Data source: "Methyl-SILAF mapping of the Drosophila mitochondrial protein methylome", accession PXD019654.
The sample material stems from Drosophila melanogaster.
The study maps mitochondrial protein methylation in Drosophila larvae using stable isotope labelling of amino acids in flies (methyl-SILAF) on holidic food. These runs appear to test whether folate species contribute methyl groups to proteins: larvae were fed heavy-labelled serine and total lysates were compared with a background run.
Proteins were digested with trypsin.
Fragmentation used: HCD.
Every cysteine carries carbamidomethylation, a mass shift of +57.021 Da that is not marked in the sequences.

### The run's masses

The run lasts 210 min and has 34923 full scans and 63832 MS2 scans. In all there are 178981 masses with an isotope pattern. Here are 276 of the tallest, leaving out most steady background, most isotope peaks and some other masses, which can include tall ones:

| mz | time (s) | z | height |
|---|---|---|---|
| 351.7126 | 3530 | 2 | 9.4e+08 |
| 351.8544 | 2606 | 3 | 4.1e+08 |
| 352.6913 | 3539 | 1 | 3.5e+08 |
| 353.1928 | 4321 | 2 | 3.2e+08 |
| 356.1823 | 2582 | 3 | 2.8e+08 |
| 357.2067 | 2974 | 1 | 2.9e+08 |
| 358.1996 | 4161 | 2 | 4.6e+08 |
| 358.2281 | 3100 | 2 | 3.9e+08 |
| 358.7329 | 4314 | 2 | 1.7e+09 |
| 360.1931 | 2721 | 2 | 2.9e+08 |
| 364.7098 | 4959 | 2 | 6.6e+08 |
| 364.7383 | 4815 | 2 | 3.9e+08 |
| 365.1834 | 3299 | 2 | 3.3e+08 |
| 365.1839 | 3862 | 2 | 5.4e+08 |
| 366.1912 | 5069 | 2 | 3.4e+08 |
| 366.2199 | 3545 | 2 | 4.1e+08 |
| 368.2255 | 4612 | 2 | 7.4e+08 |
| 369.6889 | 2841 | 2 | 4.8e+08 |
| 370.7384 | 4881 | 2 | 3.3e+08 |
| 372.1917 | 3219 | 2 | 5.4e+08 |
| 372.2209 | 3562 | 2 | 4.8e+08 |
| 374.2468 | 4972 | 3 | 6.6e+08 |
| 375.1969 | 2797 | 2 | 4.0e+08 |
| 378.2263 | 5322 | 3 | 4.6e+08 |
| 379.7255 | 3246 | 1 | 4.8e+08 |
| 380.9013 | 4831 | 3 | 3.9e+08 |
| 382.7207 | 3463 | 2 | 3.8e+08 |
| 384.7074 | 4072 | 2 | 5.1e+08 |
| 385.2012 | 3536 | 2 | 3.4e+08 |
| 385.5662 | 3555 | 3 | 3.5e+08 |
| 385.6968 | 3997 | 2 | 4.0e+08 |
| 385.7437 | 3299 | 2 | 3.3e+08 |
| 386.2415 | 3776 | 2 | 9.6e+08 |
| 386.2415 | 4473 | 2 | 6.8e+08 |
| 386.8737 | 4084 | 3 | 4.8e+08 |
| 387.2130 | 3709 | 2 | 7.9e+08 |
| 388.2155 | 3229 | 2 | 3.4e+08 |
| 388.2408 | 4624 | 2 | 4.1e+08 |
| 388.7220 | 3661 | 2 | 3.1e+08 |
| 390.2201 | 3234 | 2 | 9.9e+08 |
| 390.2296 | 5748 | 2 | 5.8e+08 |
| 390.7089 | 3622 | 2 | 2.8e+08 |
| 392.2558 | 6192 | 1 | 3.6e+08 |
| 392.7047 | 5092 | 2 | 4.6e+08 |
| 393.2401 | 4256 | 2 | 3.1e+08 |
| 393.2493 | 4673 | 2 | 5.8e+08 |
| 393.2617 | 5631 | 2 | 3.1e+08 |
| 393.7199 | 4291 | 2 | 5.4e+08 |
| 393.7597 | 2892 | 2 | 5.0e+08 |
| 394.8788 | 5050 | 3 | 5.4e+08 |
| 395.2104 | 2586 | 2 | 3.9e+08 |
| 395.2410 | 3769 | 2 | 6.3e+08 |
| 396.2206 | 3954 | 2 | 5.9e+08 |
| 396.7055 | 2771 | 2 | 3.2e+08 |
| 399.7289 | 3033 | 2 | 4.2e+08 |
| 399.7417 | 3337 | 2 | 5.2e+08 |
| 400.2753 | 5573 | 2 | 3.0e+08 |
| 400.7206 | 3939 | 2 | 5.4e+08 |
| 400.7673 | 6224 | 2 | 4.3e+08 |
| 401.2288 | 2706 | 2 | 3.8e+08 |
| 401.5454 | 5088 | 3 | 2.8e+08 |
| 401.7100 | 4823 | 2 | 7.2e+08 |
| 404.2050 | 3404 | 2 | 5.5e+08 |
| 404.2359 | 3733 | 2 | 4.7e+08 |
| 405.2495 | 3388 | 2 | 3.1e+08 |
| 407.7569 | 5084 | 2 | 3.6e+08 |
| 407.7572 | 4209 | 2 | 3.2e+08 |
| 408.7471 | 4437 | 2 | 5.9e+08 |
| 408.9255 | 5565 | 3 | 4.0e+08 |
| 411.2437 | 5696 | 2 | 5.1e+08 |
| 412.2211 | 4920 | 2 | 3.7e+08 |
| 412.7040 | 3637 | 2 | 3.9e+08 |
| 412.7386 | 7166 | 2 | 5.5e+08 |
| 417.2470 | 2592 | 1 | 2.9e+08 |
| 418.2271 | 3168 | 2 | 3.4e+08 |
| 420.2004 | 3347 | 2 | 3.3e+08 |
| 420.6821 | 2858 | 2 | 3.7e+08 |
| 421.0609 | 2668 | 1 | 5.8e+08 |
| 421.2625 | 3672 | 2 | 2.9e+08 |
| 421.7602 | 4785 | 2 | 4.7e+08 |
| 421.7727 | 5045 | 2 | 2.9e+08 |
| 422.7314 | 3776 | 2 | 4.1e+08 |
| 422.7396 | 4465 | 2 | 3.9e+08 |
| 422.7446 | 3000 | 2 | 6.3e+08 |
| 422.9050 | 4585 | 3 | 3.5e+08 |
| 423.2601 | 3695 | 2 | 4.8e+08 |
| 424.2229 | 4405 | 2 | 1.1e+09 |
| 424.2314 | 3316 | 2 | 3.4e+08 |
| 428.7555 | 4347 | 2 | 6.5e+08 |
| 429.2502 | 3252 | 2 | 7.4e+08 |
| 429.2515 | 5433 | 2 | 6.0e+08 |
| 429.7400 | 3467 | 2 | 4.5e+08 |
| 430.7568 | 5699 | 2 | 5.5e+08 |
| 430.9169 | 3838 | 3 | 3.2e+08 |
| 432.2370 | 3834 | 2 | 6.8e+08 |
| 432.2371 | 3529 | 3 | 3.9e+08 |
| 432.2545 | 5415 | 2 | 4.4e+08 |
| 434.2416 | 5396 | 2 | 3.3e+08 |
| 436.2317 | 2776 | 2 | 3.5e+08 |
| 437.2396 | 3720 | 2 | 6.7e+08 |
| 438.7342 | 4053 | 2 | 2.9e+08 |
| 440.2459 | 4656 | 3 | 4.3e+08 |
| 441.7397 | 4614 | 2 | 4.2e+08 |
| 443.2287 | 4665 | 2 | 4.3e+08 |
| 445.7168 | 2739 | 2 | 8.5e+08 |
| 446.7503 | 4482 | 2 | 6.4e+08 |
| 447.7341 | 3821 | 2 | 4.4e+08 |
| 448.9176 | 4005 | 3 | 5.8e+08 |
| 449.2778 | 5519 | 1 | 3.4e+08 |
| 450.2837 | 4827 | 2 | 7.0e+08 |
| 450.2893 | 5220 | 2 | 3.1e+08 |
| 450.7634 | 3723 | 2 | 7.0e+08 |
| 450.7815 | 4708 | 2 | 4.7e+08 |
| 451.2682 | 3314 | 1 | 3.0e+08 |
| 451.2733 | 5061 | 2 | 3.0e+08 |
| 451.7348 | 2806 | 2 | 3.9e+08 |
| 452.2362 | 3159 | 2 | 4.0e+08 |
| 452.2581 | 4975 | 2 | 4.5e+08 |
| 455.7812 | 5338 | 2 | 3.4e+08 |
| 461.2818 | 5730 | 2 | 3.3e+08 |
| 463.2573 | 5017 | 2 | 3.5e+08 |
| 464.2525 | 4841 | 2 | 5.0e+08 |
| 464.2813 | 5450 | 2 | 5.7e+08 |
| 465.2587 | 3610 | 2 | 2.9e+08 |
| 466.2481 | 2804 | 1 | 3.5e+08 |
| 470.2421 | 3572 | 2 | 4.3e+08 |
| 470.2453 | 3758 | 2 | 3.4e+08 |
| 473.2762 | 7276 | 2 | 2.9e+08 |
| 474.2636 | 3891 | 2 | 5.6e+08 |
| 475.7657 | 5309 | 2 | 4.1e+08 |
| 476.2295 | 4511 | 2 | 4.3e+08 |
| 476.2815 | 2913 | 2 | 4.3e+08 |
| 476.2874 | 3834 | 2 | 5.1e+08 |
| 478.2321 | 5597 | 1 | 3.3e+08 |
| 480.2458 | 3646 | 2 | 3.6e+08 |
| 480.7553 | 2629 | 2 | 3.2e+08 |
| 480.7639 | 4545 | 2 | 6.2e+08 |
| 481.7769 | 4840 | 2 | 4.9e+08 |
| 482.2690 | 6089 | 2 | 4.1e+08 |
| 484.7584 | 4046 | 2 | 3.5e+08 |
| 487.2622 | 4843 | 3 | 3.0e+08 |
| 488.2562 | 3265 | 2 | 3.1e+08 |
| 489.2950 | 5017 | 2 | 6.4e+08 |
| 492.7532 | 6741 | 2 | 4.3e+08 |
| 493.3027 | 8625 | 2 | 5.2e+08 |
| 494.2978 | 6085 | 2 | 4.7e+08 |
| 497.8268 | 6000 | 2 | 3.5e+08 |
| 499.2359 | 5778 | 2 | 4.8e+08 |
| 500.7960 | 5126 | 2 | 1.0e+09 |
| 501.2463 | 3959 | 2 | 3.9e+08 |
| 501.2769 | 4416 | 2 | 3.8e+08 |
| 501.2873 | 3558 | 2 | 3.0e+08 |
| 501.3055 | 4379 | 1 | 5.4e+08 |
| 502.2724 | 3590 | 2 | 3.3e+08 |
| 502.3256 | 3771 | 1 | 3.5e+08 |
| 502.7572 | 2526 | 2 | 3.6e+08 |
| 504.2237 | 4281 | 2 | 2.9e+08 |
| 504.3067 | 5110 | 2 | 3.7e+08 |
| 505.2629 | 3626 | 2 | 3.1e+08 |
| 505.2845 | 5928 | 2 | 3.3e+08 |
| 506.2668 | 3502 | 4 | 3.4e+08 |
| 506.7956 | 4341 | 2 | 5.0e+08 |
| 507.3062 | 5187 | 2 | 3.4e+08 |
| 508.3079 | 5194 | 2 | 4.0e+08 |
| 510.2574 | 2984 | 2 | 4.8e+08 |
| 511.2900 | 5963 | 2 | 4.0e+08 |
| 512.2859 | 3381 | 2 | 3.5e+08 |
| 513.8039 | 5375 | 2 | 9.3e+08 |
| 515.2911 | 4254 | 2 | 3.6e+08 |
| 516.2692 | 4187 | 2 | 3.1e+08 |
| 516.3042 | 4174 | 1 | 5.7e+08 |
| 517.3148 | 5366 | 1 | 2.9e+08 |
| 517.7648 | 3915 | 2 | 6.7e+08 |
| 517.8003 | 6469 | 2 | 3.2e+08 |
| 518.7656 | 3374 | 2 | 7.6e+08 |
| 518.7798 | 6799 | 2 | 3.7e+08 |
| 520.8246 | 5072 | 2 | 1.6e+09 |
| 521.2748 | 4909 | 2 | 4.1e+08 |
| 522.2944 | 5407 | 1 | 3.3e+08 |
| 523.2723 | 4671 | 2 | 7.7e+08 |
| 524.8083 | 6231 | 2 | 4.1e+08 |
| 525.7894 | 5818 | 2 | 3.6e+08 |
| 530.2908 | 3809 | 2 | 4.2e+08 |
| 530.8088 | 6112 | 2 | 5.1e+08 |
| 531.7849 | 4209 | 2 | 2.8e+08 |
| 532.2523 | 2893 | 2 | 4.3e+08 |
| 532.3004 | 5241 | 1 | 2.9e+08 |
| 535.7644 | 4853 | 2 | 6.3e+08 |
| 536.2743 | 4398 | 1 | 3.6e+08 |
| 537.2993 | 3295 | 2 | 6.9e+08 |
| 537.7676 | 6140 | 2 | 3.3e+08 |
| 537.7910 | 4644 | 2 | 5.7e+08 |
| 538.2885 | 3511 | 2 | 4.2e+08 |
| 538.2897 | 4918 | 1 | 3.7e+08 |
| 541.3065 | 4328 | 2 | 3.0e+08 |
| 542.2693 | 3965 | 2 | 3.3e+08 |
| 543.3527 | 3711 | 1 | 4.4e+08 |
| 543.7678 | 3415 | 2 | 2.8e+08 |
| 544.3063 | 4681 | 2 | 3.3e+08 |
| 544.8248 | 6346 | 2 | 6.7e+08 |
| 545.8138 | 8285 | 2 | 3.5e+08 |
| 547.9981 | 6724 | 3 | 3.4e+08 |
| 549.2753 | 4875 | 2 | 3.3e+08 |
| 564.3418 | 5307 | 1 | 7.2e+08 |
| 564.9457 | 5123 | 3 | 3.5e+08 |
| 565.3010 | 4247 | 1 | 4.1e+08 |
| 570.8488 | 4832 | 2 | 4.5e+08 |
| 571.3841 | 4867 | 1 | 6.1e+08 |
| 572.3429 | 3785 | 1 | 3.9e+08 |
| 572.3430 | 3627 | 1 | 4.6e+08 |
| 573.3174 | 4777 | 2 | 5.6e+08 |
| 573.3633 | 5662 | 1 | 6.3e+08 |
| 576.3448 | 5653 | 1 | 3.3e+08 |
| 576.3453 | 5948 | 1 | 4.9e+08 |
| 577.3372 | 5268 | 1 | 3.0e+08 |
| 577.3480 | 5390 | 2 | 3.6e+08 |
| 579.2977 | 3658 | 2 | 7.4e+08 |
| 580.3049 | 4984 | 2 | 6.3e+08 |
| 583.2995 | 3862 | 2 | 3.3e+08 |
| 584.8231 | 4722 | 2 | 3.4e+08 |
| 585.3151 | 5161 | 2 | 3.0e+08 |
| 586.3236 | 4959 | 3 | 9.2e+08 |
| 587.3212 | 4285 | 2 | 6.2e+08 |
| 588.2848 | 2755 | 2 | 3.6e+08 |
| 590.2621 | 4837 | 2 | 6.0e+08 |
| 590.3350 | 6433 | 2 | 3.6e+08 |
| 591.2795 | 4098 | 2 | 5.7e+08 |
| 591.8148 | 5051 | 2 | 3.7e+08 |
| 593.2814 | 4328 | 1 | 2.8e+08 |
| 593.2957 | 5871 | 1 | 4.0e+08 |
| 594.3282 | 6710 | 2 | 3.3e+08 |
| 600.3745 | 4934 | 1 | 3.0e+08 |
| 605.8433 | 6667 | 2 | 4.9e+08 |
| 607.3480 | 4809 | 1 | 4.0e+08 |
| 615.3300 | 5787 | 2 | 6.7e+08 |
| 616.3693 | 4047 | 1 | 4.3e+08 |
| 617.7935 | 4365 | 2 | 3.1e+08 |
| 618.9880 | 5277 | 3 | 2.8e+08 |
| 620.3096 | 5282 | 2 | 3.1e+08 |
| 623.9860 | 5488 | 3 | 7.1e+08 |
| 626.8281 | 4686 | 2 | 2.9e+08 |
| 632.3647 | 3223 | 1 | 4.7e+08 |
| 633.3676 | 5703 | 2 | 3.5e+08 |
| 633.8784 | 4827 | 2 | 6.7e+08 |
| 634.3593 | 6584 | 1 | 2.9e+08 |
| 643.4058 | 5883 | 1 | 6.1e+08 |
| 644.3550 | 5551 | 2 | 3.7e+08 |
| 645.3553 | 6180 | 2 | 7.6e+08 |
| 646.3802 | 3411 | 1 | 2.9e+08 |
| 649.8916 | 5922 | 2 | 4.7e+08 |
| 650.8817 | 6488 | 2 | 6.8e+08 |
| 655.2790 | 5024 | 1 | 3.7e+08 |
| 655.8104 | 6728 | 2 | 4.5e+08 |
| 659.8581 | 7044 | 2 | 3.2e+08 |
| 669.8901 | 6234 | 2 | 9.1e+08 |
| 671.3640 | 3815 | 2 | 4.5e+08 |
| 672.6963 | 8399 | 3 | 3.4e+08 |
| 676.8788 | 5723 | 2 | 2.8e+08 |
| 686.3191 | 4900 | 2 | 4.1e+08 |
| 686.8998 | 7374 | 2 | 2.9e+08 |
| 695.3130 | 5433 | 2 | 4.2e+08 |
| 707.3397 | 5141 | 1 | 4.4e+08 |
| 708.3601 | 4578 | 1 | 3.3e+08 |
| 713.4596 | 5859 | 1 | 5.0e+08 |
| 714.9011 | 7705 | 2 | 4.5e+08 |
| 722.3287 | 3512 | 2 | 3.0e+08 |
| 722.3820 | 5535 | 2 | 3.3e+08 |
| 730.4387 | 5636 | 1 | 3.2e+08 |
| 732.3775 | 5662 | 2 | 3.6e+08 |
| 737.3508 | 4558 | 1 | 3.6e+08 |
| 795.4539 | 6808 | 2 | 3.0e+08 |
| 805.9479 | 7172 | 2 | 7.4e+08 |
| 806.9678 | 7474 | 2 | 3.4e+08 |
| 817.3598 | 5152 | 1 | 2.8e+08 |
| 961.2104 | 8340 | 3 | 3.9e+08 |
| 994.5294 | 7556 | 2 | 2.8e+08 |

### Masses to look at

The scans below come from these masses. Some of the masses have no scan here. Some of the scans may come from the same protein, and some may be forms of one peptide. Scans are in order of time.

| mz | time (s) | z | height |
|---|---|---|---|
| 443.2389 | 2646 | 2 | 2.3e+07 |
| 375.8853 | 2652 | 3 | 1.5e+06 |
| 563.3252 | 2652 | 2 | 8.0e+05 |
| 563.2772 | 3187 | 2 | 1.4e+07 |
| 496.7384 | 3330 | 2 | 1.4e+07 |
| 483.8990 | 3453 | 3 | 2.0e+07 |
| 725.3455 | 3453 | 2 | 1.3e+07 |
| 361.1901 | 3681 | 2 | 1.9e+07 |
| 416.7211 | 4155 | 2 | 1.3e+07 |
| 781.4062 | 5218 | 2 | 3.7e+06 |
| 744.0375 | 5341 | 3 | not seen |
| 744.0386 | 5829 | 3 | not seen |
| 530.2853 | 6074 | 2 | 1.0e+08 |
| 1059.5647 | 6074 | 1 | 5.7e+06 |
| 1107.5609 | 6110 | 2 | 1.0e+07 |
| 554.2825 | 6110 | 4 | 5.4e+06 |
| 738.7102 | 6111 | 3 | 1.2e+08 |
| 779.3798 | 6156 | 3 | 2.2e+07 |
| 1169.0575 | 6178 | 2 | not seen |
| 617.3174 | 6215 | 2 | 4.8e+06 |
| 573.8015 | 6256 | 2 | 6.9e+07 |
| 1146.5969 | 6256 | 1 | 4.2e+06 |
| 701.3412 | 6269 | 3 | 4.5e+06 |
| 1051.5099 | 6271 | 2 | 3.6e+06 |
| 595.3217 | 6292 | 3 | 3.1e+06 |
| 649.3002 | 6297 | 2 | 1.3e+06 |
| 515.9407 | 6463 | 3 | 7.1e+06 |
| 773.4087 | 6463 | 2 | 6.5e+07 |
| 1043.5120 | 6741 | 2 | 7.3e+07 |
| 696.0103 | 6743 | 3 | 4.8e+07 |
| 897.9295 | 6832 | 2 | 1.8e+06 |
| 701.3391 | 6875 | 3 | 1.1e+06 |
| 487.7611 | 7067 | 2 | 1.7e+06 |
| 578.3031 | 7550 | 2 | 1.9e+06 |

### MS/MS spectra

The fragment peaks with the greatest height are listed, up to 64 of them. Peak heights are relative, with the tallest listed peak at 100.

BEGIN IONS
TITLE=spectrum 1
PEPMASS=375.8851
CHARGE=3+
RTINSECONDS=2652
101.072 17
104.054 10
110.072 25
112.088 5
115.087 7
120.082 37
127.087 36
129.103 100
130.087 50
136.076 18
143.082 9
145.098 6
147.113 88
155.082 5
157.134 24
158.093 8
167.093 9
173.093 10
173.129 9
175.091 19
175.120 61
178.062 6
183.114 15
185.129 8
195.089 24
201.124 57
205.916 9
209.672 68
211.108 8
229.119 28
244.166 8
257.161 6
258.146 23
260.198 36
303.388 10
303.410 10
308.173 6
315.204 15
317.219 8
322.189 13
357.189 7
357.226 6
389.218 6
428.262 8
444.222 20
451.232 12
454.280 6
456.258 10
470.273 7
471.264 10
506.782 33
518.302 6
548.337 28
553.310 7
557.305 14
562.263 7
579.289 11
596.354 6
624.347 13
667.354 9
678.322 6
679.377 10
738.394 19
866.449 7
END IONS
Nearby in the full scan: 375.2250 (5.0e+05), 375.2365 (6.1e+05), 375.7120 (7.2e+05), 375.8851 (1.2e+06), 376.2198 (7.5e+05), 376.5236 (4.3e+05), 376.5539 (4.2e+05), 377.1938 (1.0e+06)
Peak annotations: {"101.072": "imm Q", "112.088": "imm R-NH3", "129.103": "y1-H2O", "130.087": "y1-NH3", "147.113": "y1", "157.134": "a2", "185.129": "b2", "257.161": "y2-H2O", "258.146": "y2-NH3", "357.189": "internal AER", "389.218": "y3", "456.258": "internal AERV", "470.273": "b4", "471.264": "y8^2", "506.782": "y9^2", "557.305": "y5"}
Candidate: LAERVPANQK
Reliability: 99%

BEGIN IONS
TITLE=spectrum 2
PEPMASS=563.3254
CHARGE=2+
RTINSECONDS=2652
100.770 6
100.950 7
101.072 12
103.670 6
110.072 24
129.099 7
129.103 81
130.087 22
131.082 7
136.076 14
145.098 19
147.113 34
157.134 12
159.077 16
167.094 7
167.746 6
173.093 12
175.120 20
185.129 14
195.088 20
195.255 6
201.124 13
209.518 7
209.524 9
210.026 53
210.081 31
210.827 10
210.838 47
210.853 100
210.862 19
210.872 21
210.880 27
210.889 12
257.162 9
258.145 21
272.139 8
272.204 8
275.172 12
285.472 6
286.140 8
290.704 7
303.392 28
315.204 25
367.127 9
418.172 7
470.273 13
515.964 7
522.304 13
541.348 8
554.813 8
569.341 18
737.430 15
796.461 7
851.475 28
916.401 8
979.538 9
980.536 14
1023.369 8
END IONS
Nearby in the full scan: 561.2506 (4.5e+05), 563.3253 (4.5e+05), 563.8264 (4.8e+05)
Same neutral mass as scan 1, at another charge and at about the same time. Recurring here: scan 1's b2, b4 and y1.
Peak annotations: {"101.072": "imm Q", "129.103": "y1-H2O", "130.087": "y1-NH3", "147.113": "y1", "157.134": "a2", "185.129": "b2", "257.162": "y2-H2O", "258.145": "y2-NH3", "275.172": "y2", "470.273": "b4", "541.348": "a5", "554.813": "p-NH3^2", "569.341": "b5", "737.430": "b7", "851.475": "b8", "979.538": "b9"}
Candidate: LAERVPANQK
Reliability: 99%

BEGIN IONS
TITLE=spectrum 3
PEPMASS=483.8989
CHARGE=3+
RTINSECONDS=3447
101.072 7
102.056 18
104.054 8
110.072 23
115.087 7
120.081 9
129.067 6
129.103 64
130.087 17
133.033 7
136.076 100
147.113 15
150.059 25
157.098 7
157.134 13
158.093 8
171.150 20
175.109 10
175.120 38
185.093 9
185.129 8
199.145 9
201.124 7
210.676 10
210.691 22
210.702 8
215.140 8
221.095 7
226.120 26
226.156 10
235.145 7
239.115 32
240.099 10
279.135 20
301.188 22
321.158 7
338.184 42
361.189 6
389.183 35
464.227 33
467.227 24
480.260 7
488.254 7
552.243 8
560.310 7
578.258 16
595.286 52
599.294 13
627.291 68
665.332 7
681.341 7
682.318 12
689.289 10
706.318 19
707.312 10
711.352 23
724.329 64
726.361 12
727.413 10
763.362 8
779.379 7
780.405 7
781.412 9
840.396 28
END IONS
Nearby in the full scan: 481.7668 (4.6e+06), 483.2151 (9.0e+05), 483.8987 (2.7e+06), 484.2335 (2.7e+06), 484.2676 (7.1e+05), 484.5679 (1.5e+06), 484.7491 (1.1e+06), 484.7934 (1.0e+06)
Peak annotations: {"101.072": "imm Q", "102.056": "imm E", "110.072": "imm H", "136.076": "imm Y", "158.093": "y1-NH3", "175.120": "y1", "226.120": "internal PQ", "239.115": "b2", "321.158": "y2-NH3", "338.184": "y2", "389.183": "internal PQY", "464.227": "b4", "467.227": "y3", "488.254": "internal PQYV", "578.258": "y4-NH3", "595.286": "y4", "599.294": "a5", "627.291": "b5", "706.318": "y5-H2O", "724.329": "y5", "726.361": "b6"}
Candidate: THPQYVEQEYR
Reliability: 99%

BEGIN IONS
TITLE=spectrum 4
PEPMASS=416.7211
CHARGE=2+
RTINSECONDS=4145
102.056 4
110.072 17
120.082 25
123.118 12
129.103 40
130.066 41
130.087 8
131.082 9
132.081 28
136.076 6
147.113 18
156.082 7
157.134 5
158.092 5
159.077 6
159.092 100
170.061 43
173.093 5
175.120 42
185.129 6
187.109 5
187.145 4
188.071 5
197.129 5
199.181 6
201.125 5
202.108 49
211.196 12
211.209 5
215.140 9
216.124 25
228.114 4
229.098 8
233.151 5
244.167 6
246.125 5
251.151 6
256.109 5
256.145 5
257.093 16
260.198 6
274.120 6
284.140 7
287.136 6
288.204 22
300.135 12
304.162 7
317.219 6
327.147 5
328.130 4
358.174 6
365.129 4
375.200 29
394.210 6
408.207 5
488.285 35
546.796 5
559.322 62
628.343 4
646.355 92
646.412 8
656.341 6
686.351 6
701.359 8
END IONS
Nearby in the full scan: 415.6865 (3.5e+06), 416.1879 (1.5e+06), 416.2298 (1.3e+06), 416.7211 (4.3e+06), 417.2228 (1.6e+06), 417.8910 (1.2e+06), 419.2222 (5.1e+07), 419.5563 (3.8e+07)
Peak annotations: {"102.056": "imm E", "131.082": "internal SA-CO", "157.134": "internal AL-CO", "158.092": "y1-NH3", "159.077": "internal SA", "159.092": "imm W", "175.120": "y1", "185.129": "internal AL", "246.125": "a2", "256.109": "b2-H2O", "274.120": "b2", "287.136": "y2-NH3", "304.162": "y2", "327.147": "b3-H2O", "358.174": "y3-NH3", "375.200": "y3", "408.207": "p-NH3^2", "488.285": "y4", "559.322": "y5", "628.343": "y6-H2O", "646.355": "y6"}
Candidate: WSALAER
Reliability: 99%

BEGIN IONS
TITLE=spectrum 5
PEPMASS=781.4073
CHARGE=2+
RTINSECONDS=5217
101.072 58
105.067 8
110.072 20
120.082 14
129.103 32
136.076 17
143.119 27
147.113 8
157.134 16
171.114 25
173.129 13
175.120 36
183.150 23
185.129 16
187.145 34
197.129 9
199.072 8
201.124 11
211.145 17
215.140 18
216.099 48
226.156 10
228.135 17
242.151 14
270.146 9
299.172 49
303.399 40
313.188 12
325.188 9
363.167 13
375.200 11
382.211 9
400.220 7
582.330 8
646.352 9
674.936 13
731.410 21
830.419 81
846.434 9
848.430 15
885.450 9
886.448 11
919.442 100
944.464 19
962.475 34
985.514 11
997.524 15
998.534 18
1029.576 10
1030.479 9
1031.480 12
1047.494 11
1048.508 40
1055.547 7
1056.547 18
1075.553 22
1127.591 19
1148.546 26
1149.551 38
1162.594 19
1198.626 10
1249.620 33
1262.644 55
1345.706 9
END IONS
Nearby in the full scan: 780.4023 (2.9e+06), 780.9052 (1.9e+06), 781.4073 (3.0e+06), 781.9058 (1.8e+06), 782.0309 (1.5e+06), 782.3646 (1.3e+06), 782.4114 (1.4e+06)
Against scan 4, the neutral mass is about 729.37 Da heavier. The peaks in common include that scan's y1, y3 and y6.
Peak annotations: {"101.072": "imm Q", "157.134": "a2", "175.120": "y1", "185.129": "b2", "313.188": "b3", "375.200": "y3", "382.211": "b4-H2O", "400.220": "b4", "582.330": "b6-H2O", "646.352": "y6", "830.419": "y7-H2O", "848.430": "y7", "944.464": "y8-H2O", "962.475": "y8", "1075.553": "y9", "1162.594": "y10", "1249.620": "y11"}
Candidate: IAQSSINW(ox)SALAER
Reliability: 90%

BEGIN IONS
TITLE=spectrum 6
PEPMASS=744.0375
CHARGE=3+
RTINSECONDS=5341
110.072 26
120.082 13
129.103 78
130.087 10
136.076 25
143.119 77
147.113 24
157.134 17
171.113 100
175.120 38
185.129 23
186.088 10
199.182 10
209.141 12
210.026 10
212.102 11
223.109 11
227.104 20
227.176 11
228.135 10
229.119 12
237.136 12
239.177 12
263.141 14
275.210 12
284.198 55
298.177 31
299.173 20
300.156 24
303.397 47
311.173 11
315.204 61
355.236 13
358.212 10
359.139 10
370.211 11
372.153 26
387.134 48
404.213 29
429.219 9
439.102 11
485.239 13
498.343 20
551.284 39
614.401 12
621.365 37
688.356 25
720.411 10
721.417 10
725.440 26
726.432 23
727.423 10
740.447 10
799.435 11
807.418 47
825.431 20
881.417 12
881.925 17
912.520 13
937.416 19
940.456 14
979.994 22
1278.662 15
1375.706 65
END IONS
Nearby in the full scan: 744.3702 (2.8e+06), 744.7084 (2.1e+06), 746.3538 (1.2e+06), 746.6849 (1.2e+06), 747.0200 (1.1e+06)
Peak annotations: {"129.103": "y1-H2O", "130.087": "y1-NH3", "136.076": "imm Y", "143.119": "a2", "147.113": "y1", "171.113": "b2", "275.210": "y2", "284.198": "b3", "299.173": "internal LAN", "355.236": "b4", "387.134": "internal PEC", "551.284": "internal PPQID", "688.356": "y11^2", "825.431": "y6", "881.417": "y14^2", "881.925": "y14^2+i", "940.456": "y7", "1278.662": "y10", "1375.706": "y11"}
Candidate: AVLANPECPPQIDW(ox)ANYKK
Reliability: 65%
Lower-ranked matches: something unlisted [35%]

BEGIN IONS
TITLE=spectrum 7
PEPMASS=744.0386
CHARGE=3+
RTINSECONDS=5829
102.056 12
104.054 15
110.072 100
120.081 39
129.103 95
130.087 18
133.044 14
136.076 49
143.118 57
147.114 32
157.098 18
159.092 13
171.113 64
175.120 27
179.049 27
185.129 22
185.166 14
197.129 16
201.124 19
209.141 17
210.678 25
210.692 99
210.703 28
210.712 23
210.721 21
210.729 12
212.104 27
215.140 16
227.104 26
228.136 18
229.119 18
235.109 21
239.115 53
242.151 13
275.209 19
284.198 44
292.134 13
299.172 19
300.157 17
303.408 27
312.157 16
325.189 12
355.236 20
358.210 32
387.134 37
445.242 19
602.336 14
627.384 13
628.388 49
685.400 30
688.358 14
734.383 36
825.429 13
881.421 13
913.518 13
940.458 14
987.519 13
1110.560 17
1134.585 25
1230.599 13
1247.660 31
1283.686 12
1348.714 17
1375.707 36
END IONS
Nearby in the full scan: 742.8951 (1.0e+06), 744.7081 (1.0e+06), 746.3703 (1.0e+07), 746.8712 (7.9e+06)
Peak annotations: {"102.056": "imm E", "129.103": "y1-H2O", "130.087": "y1-NH3", "133.044": "imm C(cam)", "136.076": "imm Y", "143.118": "a2", "147.114": "y1", "159.092": "imm W", "171.113": "b2", "275.209": "y2", "284.198": "b3", "299.172": "internal LAN", "355.236": "b4", "387.134": "internal PEC", "688.358": "y11^2", "825.429": "y6", "881.421": "y14^2", "940.458": "y7", "1375.707": "y11"}
Candidate: AVLANPECPPQIDW(ox)ANYKK
Reliability: 70%
Lower-ranked matches: something unlisted [30%]

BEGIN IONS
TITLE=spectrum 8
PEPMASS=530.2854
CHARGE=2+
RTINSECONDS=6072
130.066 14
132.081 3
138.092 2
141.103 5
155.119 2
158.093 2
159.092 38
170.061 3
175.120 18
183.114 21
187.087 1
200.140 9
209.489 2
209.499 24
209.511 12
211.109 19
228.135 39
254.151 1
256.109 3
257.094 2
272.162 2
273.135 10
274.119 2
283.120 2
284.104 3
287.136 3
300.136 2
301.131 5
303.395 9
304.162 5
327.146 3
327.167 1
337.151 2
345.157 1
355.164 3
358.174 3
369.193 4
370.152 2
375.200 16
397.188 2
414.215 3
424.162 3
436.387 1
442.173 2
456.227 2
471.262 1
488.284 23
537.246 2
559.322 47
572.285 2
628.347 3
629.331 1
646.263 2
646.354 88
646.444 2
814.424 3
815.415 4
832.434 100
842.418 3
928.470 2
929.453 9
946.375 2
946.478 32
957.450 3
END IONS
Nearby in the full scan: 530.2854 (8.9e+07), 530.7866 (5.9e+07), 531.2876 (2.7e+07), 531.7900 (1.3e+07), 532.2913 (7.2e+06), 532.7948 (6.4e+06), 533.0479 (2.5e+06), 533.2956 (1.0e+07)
Against scan 4, this peptide measures about 227.13 Da heavier. Shared peaks include that scan's y1, y2, y3, y4, y5 and y6.
Peak annotations: {"158.093": "y1-NH3", "159.092": "imm W", "175.120": "y1", "200.140": "a2", "211.109": "b2-NH3", "228.135": "b2", "254.151": "internal SAL-H2O", "256.109": "internal WS-H2O", "272.162": "internal SAL", "273.135": "internal NW-CO", "274.119": "internal WS", "287.136": "y2-NH3", "301.131": "internal NW", "304.162": "y2", "327.146": "internal WSA-H2O", "345.157": "internal WSA", "358.174": "y3-NH3", "375.200": "y3", "397.188": "b3-NH3", "414.215": "b3", "471.262": "y4-NH3", "488.284": "y4", "559.322": "y5", "572.285": "b5", "628.347": "y6-H2O", "629.331": "y6-NH3", "646.354": "y6", "814.424": "y7-H2O", "815.415": "y7-NH3", "832.434": "y7", "928.470": "y8-H2O", "929.453": "y8-NH3", "946.478": "y8"}
Candidate: INWSALAER
Reliability: 99%

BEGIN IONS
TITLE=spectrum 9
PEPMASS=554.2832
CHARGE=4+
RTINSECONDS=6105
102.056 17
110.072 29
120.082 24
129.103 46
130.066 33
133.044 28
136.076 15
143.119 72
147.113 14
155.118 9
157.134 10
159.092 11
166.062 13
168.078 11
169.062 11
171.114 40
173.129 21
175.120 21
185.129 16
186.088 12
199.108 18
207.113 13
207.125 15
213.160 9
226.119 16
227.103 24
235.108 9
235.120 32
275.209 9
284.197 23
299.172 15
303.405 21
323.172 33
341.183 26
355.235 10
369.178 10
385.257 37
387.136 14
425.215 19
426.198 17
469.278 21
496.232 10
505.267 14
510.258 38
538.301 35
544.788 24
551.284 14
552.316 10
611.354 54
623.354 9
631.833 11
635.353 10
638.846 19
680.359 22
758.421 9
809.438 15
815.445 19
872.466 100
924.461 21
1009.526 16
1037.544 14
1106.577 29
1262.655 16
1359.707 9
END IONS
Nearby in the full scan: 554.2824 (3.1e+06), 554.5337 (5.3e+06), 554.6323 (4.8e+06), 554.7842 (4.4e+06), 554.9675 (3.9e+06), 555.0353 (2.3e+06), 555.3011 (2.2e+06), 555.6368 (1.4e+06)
Peak annotations: {"102.056": "imm E", "129.103": "y1-H2O", "133.044": "imm C(cam)", "136.076": "imm Y", "143.119": "a2", "147.113": "y1", "159.092": "imm W", "171.114": "b2", "275.209": "y2", "284.197": "b3", "299.172": "internal LAN", "323.172": "internal PPQ", "355.235": "b4", "387.136": "internal PEC", "469.278": "b5", "551.284": "internal PPQID", "552.316": "y4", "623.354": "y5", "631.833": "y10^2", "680.359": "y11^2", "809.438": "y6", "924.461": "y7", "1037.544": "y8", "1262.655": "y10", "1359.707": "y11"}
Candidate: AVLANPECPPQIDWANYKK
Reliability: 99%

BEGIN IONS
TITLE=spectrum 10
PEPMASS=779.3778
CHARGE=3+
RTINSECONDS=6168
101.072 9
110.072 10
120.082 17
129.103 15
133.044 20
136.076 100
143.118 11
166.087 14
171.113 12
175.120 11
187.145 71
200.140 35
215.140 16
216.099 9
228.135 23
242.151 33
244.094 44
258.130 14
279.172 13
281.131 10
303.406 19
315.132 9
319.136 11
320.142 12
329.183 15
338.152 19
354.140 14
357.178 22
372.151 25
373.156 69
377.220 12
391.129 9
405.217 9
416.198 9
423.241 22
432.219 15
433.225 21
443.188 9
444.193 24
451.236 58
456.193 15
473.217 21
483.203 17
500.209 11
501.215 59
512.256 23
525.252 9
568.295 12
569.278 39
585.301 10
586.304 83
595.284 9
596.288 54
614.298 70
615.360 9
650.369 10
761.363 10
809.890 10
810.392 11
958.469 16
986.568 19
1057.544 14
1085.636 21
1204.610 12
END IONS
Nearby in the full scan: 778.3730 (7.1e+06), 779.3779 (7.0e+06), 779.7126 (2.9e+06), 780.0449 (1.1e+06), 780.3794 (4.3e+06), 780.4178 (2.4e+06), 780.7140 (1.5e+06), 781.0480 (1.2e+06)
Peak annotations: {"110.072": "imm H", "120.082": "imm F", "133.044": "imm C(cam)", "136.076": "imm Y", "175.120": "y1", "187.145": "a2", "215.140": "b2", "391.129": "internal CTE", "443.188": "internal VNND", "615.360": "y5", "809.890": "y14^2", "810.392": "y14^2+i", "958.469": "y8", "1057.544": "y9", "1204.610": "y10"}
Candidate: TLCTEIYGGHFVNNDNNLVR
Reliability: 90%

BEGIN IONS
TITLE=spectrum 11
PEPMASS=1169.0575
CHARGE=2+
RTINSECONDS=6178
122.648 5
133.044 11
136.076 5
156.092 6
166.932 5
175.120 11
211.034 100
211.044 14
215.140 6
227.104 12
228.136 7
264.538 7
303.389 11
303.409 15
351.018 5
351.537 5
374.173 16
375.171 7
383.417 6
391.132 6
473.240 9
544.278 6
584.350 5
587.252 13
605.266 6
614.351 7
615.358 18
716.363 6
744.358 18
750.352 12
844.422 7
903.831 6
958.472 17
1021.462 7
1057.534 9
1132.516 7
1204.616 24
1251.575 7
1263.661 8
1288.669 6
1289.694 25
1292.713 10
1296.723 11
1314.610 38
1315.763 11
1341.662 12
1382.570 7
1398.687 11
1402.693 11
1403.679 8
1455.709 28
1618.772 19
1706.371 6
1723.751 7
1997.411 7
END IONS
Peak annotations: {"133.044": "imm C(cam)", "136.076": "imm Y", "175.120": "y1", "215.140": "b2", "375.171": "b3", "391.132": "internal CTE", "587.252": "b5-H2O", "605.266": "b5", "615.358": "y5", "844.422": "y7", "958.472": "y8", "1057.534": "y9", "1132.516": "b10", "1204.616": "y10", "1341.662": "y11", "1398.687": "y12", "1455.709": "y13", "1618.772": "y14"}
Candidate: TLCTEIYGGHFVNNDNNLVR via the M+1 peak
Reliability: 90%

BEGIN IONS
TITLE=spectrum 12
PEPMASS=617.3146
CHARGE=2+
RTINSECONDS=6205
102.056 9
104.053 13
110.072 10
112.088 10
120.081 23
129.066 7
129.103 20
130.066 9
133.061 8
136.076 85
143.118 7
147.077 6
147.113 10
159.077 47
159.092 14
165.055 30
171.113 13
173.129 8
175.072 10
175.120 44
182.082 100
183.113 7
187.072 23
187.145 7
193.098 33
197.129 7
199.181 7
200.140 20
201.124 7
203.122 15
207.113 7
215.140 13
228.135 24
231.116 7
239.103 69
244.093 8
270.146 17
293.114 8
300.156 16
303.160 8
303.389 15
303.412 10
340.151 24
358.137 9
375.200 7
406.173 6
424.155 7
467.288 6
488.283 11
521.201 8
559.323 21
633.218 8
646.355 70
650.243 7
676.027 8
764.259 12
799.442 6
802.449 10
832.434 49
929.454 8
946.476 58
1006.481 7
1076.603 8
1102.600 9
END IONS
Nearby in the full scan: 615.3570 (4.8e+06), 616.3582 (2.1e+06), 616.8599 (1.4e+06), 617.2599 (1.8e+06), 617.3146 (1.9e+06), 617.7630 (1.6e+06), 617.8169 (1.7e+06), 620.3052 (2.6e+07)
Relative to scan 8, this peptide measures about 174.06 Da heavier. Recurring here: scan 8's y1, y3, y4, y5, y6, y7 and y8.
Peak annotations: {"102.056": "imm E", "112.088": "imm R-NH3", "147.077": "a2", "159.092": "imm W", "175.072": "b2", "175.120": "y1", "270.146": "b3-H2O", "375.200": "y3", "488.283": "y4", "559.323": "y5", "646.355": "y6", "832.434": "y7", "929.454": "y8-NH3", "946.476": "y8"}
Candidate: SSINWSALAER
Reliability: 99%

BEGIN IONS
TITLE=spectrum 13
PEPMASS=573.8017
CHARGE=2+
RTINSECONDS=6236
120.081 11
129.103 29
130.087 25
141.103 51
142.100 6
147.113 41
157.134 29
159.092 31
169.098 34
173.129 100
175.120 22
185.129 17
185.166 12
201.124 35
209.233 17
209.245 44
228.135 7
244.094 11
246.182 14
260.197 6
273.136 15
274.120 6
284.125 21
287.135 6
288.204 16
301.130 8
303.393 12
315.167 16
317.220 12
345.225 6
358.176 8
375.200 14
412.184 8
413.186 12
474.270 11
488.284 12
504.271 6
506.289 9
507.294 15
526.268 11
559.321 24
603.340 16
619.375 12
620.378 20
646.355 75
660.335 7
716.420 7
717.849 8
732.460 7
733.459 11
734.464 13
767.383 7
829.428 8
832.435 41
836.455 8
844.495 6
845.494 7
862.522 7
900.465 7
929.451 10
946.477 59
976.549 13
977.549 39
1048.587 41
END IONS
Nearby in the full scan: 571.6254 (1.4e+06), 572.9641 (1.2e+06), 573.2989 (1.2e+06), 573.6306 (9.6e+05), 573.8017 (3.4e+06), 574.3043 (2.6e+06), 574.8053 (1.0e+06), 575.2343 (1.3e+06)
Compared with scan 12, the neutral mass is about 87.03 Da lighter. Shared peaks include that scan's y1, y3, y4, y5, y6, y7 and y8.
Peak annotations: {"159.092": "imm W", "173.129": "a2", "175.120": "y1", "201.124": "b2", "287.135": "y2-NH3", "315.167": "b3", "358.176": "y3-NH3", "375.200": "y3", "488.284": "y4", "559.321": "y5", "646.355": "y6", "832.435": "y7", "929.451": "y8-NH3", "946.477": "y8"}
Candidate: SINWSALAER
Reliability: 99%

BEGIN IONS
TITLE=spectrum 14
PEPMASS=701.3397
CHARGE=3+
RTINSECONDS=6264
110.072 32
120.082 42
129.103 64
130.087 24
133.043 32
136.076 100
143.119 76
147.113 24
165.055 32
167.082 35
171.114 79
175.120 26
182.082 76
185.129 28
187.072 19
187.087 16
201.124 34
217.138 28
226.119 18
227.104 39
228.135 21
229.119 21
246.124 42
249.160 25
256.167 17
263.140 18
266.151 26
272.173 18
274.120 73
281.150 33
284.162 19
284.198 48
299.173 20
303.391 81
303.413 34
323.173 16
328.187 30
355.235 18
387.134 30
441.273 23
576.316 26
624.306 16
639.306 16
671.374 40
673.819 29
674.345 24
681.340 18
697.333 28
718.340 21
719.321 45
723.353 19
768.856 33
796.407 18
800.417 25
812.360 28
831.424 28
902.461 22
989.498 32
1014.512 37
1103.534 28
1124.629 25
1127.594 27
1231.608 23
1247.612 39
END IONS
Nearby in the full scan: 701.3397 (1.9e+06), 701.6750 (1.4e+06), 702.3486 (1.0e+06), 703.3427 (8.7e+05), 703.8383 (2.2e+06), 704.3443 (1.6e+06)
Peak annotations: {"129.103": "y1-H2O", "130.087": "y1-NH3", "133.043": "imm C(cam)", "136.076": "imm Y", "143.119": "a2", "147.113": "y1", "171.114": "b2", "284.198": "b3", "299.173": "internal LAN", "323.173": "internal PPQ", "355.235": "b4", "387.134": "internal PEC", "624.306": "y10^2", "697.333": "y5", "812.360": "y6", "1247.612": "y10"}
Candidate: AVLANPECPPQIDW(ox)ANYK
Reliability: 35%
Lower-ranked matches: something unlisted [65%]

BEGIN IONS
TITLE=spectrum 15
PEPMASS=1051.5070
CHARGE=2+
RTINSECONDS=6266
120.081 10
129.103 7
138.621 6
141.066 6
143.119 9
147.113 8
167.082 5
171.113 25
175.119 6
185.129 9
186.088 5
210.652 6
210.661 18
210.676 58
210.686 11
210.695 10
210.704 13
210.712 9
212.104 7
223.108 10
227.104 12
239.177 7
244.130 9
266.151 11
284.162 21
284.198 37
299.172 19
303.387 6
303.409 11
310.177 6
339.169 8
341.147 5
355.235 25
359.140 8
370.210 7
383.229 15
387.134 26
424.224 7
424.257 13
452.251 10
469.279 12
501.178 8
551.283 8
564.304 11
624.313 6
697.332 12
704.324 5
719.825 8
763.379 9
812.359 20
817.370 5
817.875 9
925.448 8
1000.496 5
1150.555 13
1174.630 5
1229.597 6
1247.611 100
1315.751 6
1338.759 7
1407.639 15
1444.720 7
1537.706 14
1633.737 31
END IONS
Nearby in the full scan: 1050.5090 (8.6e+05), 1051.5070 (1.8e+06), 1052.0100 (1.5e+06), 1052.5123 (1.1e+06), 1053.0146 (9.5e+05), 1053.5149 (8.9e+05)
Compared with scan 9, this peptide measures about 112.10 Da lighter. The peaks in common include scan 9's b2, b3, b4, b5 and y1. Moved by the same mass: scan 9's y6 to 697.332 (y5 here), y7 to 812.359 (y6 here), y8 to 925.448 (y7 here), y10 to 1150.555 (y9 here), y11 to 1247.611 (y10 here).
Peak annotations: {"129.103": "y1-H2O", "143.119": "a2", "147.113": "y1", "171.113": "b2", "185.129": "internal LA", "186.088": "internal AN", "212.104": "internal NP", "227.104": "internal PE", "284.198": "b3", "299.172": "internal LAN", "310.177": "y2", "341.147": "internal NPE", "355.235": "b4", "387.134": "internal PEC", "424.224": "y3", "452.251": "b5-NH3", "469.279": "b5", "501.178": "internal NPEC", "551.283": "internal PPQID", "624.313": "y10^2", "697.332": "y5", "704.324": "y11^2", "812.359": "y6", "817.370": "y13^2", "817.875": "y13^2+i", "925.448": "y7", "1150.555": "y9", "1229.597": "y10-H2O", "1247.611": "y10", "1407.639": "y11", "1633.737": "y13"}
Candidate: AVLANPECPPQIDW(ox)ANYK
Reliability: 75%
Lower-ranked matches: something unlisted [25%]

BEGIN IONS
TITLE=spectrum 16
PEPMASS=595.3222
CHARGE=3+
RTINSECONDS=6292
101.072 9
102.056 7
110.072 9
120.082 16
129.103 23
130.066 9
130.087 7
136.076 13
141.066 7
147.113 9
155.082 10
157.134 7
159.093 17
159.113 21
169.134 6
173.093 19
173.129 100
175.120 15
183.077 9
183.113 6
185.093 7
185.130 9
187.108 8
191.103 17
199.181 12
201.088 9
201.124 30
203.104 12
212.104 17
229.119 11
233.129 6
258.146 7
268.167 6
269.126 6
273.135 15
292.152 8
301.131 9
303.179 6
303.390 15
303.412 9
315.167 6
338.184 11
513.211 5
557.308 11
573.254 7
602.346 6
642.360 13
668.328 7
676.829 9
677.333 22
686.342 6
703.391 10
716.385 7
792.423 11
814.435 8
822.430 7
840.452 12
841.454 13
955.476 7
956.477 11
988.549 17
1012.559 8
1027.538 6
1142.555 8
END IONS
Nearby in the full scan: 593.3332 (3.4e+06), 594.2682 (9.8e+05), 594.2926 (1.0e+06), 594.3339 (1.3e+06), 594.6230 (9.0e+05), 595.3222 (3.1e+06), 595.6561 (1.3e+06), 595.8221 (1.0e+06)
Compared with scan 13, the neutral mass is about 637.36 Da heavier. Recurring here: that scan's b2 and b3. Moved by the same mass: scan 13's y3 to 1012.559 (y9 here).
Peak annotations: {"101.072": "imm Q", "102.056": "imm E", "129.103": "y1-H2O", "130.087": "y1-NH3", "147.113": "y1", "159.093": "imm W", "173.129": "a2", "183.113": "b2-H2O", "201.124": "b2", "258.146": "y2-NH3", "268.167": "internal VPA", "315.167": "b3", "557.308": "y5", "642.360": "y12^2", "792.423": "y14^2", "840.452": "y15-NH3^2", "1012.559": "y9"}
Candidate: SINWSALAERVPANQK
Reliability: 90%

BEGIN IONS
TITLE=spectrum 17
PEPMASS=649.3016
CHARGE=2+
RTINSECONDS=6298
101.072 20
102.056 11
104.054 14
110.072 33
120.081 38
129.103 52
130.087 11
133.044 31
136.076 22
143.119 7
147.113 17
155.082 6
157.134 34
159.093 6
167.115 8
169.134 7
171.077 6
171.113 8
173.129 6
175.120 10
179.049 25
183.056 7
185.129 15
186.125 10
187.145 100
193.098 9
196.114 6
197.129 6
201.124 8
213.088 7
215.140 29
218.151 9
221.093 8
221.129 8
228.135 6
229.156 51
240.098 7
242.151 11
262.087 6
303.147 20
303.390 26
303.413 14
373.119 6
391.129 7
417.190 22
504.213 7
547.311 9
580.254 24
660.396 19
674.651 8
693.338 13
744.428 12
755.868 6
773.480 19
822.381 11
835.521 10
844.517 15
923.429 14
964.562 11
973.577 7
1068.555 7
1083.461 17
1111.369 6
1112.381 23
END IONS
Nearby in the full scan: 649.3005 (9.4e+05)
Peak annotations: {"102.056": "imm E", "110.072": "imm H", "120.081": "imm F", "133.044": "imm C(cam)", "136.076": "imm Y", "187.145": "a2", "197.129": "b2-H2O", "215.140": "b2", "303.147": "y2", "373.119": "internal CTE-H2O", "391.129": "internal CTE", "417.190": "y4", "504.213": "internal LCTE", "580.254": "y5", "693.338": "y6", "822.381": "y7", "923.429": "y8", "1083.461": "y9"}
Candidate: TLCTEIYGGHF
Reliability: 99%

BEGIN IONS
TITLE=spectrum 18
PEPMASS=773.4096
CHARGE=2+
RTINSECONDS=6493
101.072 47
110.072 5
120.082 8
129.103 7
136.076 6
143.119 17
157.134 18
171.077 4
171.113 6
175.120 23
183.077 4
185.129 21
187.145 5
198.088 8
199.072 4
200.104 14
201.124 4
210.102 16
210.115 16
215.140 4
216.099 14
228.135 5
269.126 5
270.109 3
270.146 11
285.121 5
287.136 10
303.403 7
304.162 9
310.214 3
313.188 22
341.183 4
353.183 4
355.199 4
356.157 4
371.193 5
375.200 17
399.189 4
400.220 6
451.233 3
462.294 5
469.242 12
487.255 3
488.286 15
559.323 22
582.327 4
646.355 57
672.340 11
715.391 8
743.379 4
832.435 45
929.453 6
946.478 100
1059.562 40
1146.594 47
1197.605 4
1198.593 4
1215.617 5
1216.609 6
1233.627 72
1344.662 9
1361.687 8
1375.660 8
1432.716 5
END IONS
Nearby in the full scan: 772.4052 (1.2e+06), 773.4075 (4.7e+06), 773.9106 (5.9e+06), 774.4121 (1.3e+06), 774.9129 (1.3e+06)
Relative to scan 5, this peptide measures about 16.00 Da lighter. Recurring here: scan 5's b2, b3, b4, y1, y3 and y6. Moved by the same mass: scan 5's y7 to 832.435, y8 to 946.478, y9 to 1059.562, y10 to 1146.594, y11 to 1233.627.
Peak annotations: {"101.072": "imm Q", "157.134": "a2", "175.120": "y1", "185.129": "b2", "198.088": "internal QS-H2O", "200.104": "internal AQ", "201.124": "internal SI", "216.099": "internal QS", "228.135": "internal IN", "287.136": "y2-NH3", "304.162": "y2", "313.188": "b3", "375.200": "y3", "400.220": "b4", "469.242": "b5-H2O", "487.255": "b5", "488.286": "y4", "559.323": "y5", "582.327": "b6-H2O", "646.355": "y6", "672.340": "y12-H2O^2", "832.435": "y7", "929.453": "y8-NH3", "946.478": "y8", "1059.562": "y9", "1146.594": "y10", "1215.617": "y11-H2O", "1216.609": "y11-NH3", "1233.627": "y11", "1344.662": "y12-NH3", "1361.687": "y12", "1432.716": "y13"}
Candidate: IAQSSINWSALAER
Reliability: 99%

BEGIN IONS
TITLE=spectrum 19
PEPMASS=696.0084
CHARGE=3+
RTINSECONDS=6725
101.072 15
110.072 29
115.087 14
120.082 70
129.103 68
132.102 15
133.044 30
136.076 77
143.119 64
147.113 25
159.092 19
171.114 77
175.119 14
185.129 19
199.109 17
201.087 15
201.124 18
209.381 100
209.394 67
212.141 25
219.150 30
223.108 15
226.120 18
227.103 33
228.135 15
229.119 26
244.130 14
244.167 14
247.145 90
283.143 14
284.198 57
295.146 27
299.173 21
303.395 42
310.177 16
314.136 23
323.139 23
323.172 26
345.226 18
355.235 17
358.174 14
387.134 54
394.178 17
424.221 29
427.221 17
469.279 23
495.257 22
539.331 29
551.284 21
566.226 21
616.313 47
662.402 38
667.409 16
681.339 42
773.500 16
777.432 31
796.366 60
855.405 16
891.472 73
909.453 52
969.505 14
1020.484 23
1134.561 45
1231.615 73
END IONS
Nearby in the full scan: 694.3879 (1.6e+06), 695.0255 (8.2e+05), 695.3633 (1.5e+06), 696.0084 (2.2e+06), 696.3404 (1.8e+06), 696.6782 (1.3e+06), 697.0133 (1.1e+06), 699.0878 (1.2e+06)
Relative to scan 9, the neutral mass is about 128.10 Da lighter. Recurring here: scan 9's b2, b3, b4, b5 and y1. Moved by the same mass: scan 9's y4 to 424.221 (y3 here), y5 to 495.257 (y4 here), y6 to 681.339 (y5 here), y7 to 796.366 (y6 here), y8 to 909.453 (y7 here).
Peak annotations: {"101.072": "imm Q", "129.103": "y1-H2O", "133.044": "imm C(cam)", "136.076": "imm Y", "143.119": "a2", "147.113": "y1", "159.092": "imm W", "171.114": "b2", "283.143": "internal ANP", "284.198": "b3", "299.173": "internal LAN", "310.177": "y2", "323.172": "internal PPQ", "355.235": "b4", "387.134": "internal PEC", "424.221": "y3", "469.279": "b5", "495.257": "y4", "551.284": "internal PPQID", "616.313": "y10^2", "681.339": "y5", "796.366": "y6", "855.405": "b8", "909.453": "y7", "1020.484": "y8-NH3", "1134.561": "y9", "1231.615": "y10"}
Candidate: AVLANPECPPQIDWANYK
Reliability: 99%

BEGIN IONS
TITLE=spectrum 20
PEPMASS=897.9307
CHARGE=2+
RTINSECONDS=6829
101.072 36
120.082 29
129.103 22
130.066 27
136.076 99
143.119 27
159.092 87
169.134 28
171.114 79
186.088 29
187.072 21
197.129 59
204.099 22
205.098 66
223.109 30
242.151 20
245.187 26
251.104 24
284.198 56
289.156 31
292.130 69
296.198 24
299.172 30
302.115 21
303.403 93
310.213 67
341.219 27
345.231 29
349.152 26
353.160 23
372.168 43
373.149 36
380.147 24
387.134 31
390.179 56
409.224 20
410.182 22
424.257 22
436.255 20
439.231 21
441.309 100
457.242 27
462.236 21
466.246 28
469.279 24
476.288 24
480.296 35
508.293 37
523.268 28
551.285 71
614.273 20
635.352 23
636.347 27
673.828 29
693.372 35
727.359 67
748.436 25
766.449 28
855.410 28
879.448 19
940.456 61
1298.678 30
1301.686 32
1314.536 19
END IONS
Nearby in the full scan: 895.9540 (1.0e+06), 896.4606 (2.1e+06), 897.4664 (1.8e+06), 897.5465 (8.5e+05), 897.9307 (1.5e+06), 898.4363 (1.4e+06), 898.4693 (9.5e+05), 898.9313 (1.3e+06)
Against scan 19, the neutral mass is about 291.16 Da lighter. Shared peaks include that scan's b2, b3, b5 and b8. Shifted by that mass: scan 19's y4 to 204.099 (y2 here), y5 to 390.179 (y3 here), y10 to 940.456 (y8 here).
Peak annotations: {"101.072": "imm Q", "143.119": "a2", "159.092": "imm W", "171.114": "b2", "186.088": "y2-H2O", "187.072": "y2-NH3", "204.099": "y2", "284.198": "b3", "299.172": "internal LAN", "372.168": "y3-H2O", "373.149": "y3-NH3", "387.134": "internal PEC", "390.179": "y3", "436.255": "internal PPQI", "469.279": "b5", "551.285": "internal PPQID", "855.410": "b8", "940.456": "y8"}
Candidate: AVLANPECPPQIDWAN
Reliability: 90%

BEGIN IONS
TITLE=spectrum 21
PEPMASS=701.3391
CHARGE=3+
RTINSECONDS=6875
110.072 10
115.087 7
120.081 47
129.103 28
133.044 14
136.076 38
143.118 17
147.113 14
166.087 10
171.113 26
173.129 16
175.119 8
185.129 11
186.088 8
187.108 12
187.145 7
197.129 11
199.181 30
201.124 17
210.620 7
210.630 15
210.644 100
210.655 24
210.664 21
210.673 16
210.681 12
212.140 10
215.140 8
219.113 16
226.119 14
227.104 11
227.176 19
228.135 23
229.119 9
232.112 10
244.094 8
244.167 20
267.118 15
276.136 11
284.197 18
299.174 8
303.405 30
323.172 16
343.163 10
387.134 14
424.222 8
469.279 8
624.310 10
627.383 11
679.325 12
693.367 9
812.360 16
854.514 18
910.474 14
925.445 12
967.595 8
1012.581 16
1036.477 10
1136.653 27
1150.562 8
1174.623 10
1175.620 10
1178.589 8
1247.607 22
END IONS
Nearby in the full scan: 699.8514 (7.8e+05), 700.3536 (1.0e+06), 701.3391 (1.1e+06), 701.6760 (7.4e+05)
Against scan 19, this peptide measures about 15.99 Da heavier. Shared peaks include scan 19's b2, b3, b5, y1 and y3. Shifted by that mass, divided by the ion's charge: that scan's y6 to 812.360, y7 to 925.445, y9 to 1150.562, y10 to 1247.607, y10^2 to 624.310.
Peak annotations: {"129.103": "y1-H2O", "133.044": "imm C(cam)", "136.076": "imm Y", "143.118": "a2", "147.113": "y1", "171.113": "b2", "284.197": "b3", "299.174": "internal LAN", "323.172": "internal PPQ", "387.134": "internal PEC", "424.222": "y3", "469.279": "b5", "624.310": "y10^2", "812.360": "y6", "925.445": "y7", "1036.477": "y8-NH3", "1150.562": "y9", "1247.607": "y10"}
Candidate: AVLANPECPPQIDW(ox)ANYK
Reliability: 70%
Lower-ranked matches: something unlisted [30%]

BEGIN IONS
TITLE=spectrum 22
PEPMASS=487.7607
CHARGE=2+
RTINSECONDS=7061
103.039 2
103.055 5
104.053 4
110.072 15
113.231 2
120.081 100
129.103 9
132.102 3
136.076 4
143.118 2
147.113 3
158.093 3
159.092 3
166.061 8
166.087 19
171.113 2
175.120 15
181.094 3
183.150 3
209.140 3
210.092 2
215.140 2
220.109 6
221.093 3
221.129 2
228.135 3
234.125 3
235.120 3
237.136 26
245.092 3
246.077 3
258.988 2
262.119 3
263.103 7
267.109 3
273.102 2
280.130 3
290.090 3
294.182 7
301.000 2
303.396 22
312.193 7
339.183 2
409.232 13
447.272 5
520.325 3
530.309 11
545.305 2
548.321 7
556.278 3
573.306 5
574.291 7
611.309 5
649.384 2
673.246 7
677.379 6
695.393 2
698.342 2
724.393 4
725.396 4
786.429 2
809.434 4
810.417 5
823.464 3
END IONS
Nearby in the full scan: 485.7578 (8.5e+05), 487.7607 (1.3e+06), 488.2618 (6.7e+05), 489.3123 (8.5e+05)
Peak annotations: {"110.072": "imm H", "120.081": "imm F", "166.087": "y1", "209.140": "a2", "215.140": "internal LT", "235.120": "internal HP", "237.136": "b2", "262.119": "y2-H2O", "263.103": "y2-NH3", "280.130": "y2", "294.182": "internal PLT-H2O", "312.193": "internal PLT", "447.272": "b4", "520.325": "a5", "530.309": "b5-H2O", "548.321": "b5", "573.306": "internal PLTFN", "677.379": "b6-H2O", "695.393": "b6", "809.434": "b7"}
Candidate: VHPLTFNF
Reliability: 98%

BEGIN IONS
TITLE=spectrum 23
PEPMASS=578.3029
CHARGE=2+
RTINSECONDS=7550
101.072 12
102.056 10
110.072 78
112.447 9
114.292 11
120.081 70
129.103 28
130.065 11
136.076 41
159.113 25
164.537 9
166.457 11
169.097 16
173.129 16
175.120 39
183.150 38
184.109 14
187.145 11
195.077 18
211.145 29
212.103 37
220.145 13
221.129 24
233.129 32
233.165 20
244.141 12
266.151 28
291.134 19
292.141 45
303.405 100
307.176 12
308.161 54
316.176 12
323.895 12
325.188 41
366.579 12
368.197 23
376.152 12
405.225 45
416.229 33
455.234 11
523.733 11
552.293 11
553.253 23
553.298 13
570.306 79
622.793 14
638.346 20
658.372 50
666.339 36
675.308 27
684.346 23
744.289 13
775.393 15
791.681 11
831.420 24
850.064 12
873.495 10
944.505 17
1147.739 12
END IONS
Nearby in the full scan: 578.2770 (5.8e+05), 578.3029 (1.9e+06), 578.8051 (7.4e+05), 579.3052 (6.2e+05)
Peak annotations: {"110.072": "imm H", "120.081": "imm F", "184.109": "a2", "195.077": "b2-NH3", "212.103": "b2", "292.141": "internal PGH", "307.176": "b3-H2O", "308.161": "b3-NH3", "325.188": "b3", "405.225": "internal PGHI", "416.229": "y3", "455.234": "b4-NH3", "570.306": "y5", "684.346": "y6", "831.420": "y7", "944.505": "y8"}
Candidate: NPLFNPGHIF
Reliability: 99%

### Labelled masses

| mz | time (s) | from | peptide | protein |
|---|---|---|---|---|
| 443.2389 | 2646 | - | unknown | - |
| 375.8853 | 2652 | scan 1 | LAERVPANQK | ATPsynD |
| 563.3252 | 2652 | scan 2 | LAERVPANQK | ATPsynD |
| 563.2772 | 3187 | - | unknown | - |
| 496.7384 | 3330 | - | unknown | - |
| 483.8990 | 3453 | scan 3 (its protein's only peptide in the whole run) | THPQYVEQEYR | Cpr67Fa1 (rests on one peptide) |
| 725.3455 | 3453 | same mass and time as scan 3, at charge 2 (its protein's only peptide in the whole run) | THPQYVEQEYR | Cpr67Fa1 (rests on one peptide) |
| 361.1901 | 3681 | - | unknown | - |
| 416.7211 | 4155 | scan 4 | WSALAER | ATPsynD |
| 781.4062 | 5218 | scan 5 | IAQSSINW(ox)SALAER | ATPsynD |
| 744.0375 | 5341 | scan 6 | AVLANPECPPQIDW(ox)ANYKK (uncertain) | ATPsynD, if the peptide is right |
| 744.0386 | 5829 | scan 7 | AVLANPECPPQIDW(ox)ANYKK (uncertain) | ATPsynD, if the peptide is right |
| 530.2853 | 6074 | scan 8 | INWSALAER | ATPsynD |
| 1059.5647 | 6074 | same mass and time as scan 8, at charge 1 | INWSALAER | ATPsynD |
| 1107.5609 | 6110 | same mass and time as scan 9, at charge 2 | AVLANPECPPQIDWANYKK | ATPsynD |
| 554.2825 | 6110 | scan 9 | AVLANPECPPQIDWANYKK | ATPsynD |
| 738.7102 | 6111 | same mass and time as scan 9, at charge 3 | AVLANPECPPQIDWANYKK | ATPsynD |
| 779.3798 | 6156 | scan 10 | TLCTEIYGGHFVNNDNNLVR | Egm |
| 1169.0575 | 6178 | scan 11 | TLCTEIYGGHFVNNDNNLVR via the M+1 peak | Egm |
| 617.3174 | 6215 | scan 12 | SSINWSALAER | ATPsynD |
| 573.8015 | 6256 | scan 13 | SINWSALAER | ATPsynD |
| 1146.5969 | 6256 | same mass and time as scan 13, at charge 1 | SINWSALAER | ATPsynD |
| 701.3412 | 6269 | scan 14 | AVLANPECPPQIDW(ox)ANYK (only a guess) | ATPsynD, if the peptide is right |
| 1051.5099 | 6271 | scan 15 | AVLANPECPPQIDW(ox)ANYK (uncertain) | ATPsynD, if the peptide is right |
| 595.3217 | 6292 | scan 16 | SINWSALAERVPANQK | ATPsynD |
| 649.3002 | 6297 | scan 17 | TLCTEIYGGHF | Egm |
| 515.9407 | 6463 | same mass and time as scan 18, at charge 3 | IAQSSINWSALAER | ATPsynD |
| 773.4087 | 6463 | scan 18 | IAQSSINWSALAER | ATPsynD |
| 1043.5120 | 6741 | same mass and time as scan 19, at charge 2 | AVLANPECPPQIDWANYK | ATPsynD |
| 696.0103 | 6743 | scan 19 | AVLANPECPPQIDWANYK | ATPsynD |
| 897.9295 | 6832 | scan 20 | AVLANPECPPQIDWAN | ATPsynD |
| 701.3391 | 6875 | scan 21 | AVLANPECPPQIDW(ox)ANYK (uncertain) | ATPsynD, if the peptide is right |
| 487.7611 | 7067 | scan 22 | VHPLTFNF | Egm |
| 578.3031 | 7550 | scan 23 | NPLFNPGHIF | Egm |

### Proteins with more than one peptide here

- Scans 1, 2, 4, 5, 8, 9, 12, 13, 16, 18, 19 and 20: 10 peptides of ATP synthase subunit d, mitochondrial (ATPsynD, Q24251). These scans cover residues 6-25 and 41-59 of its 178 residues. Scans 6, 7, 14, 15 and 21 may belong here too.
- Scans 10, 11, 17, 22 and 23: 4 peptides of Complex I assembly factor Egm, mitochondrial (Egm, Q5U117). These scans cover residues 477-486, 599-618 and 632-639 of its 639 residues.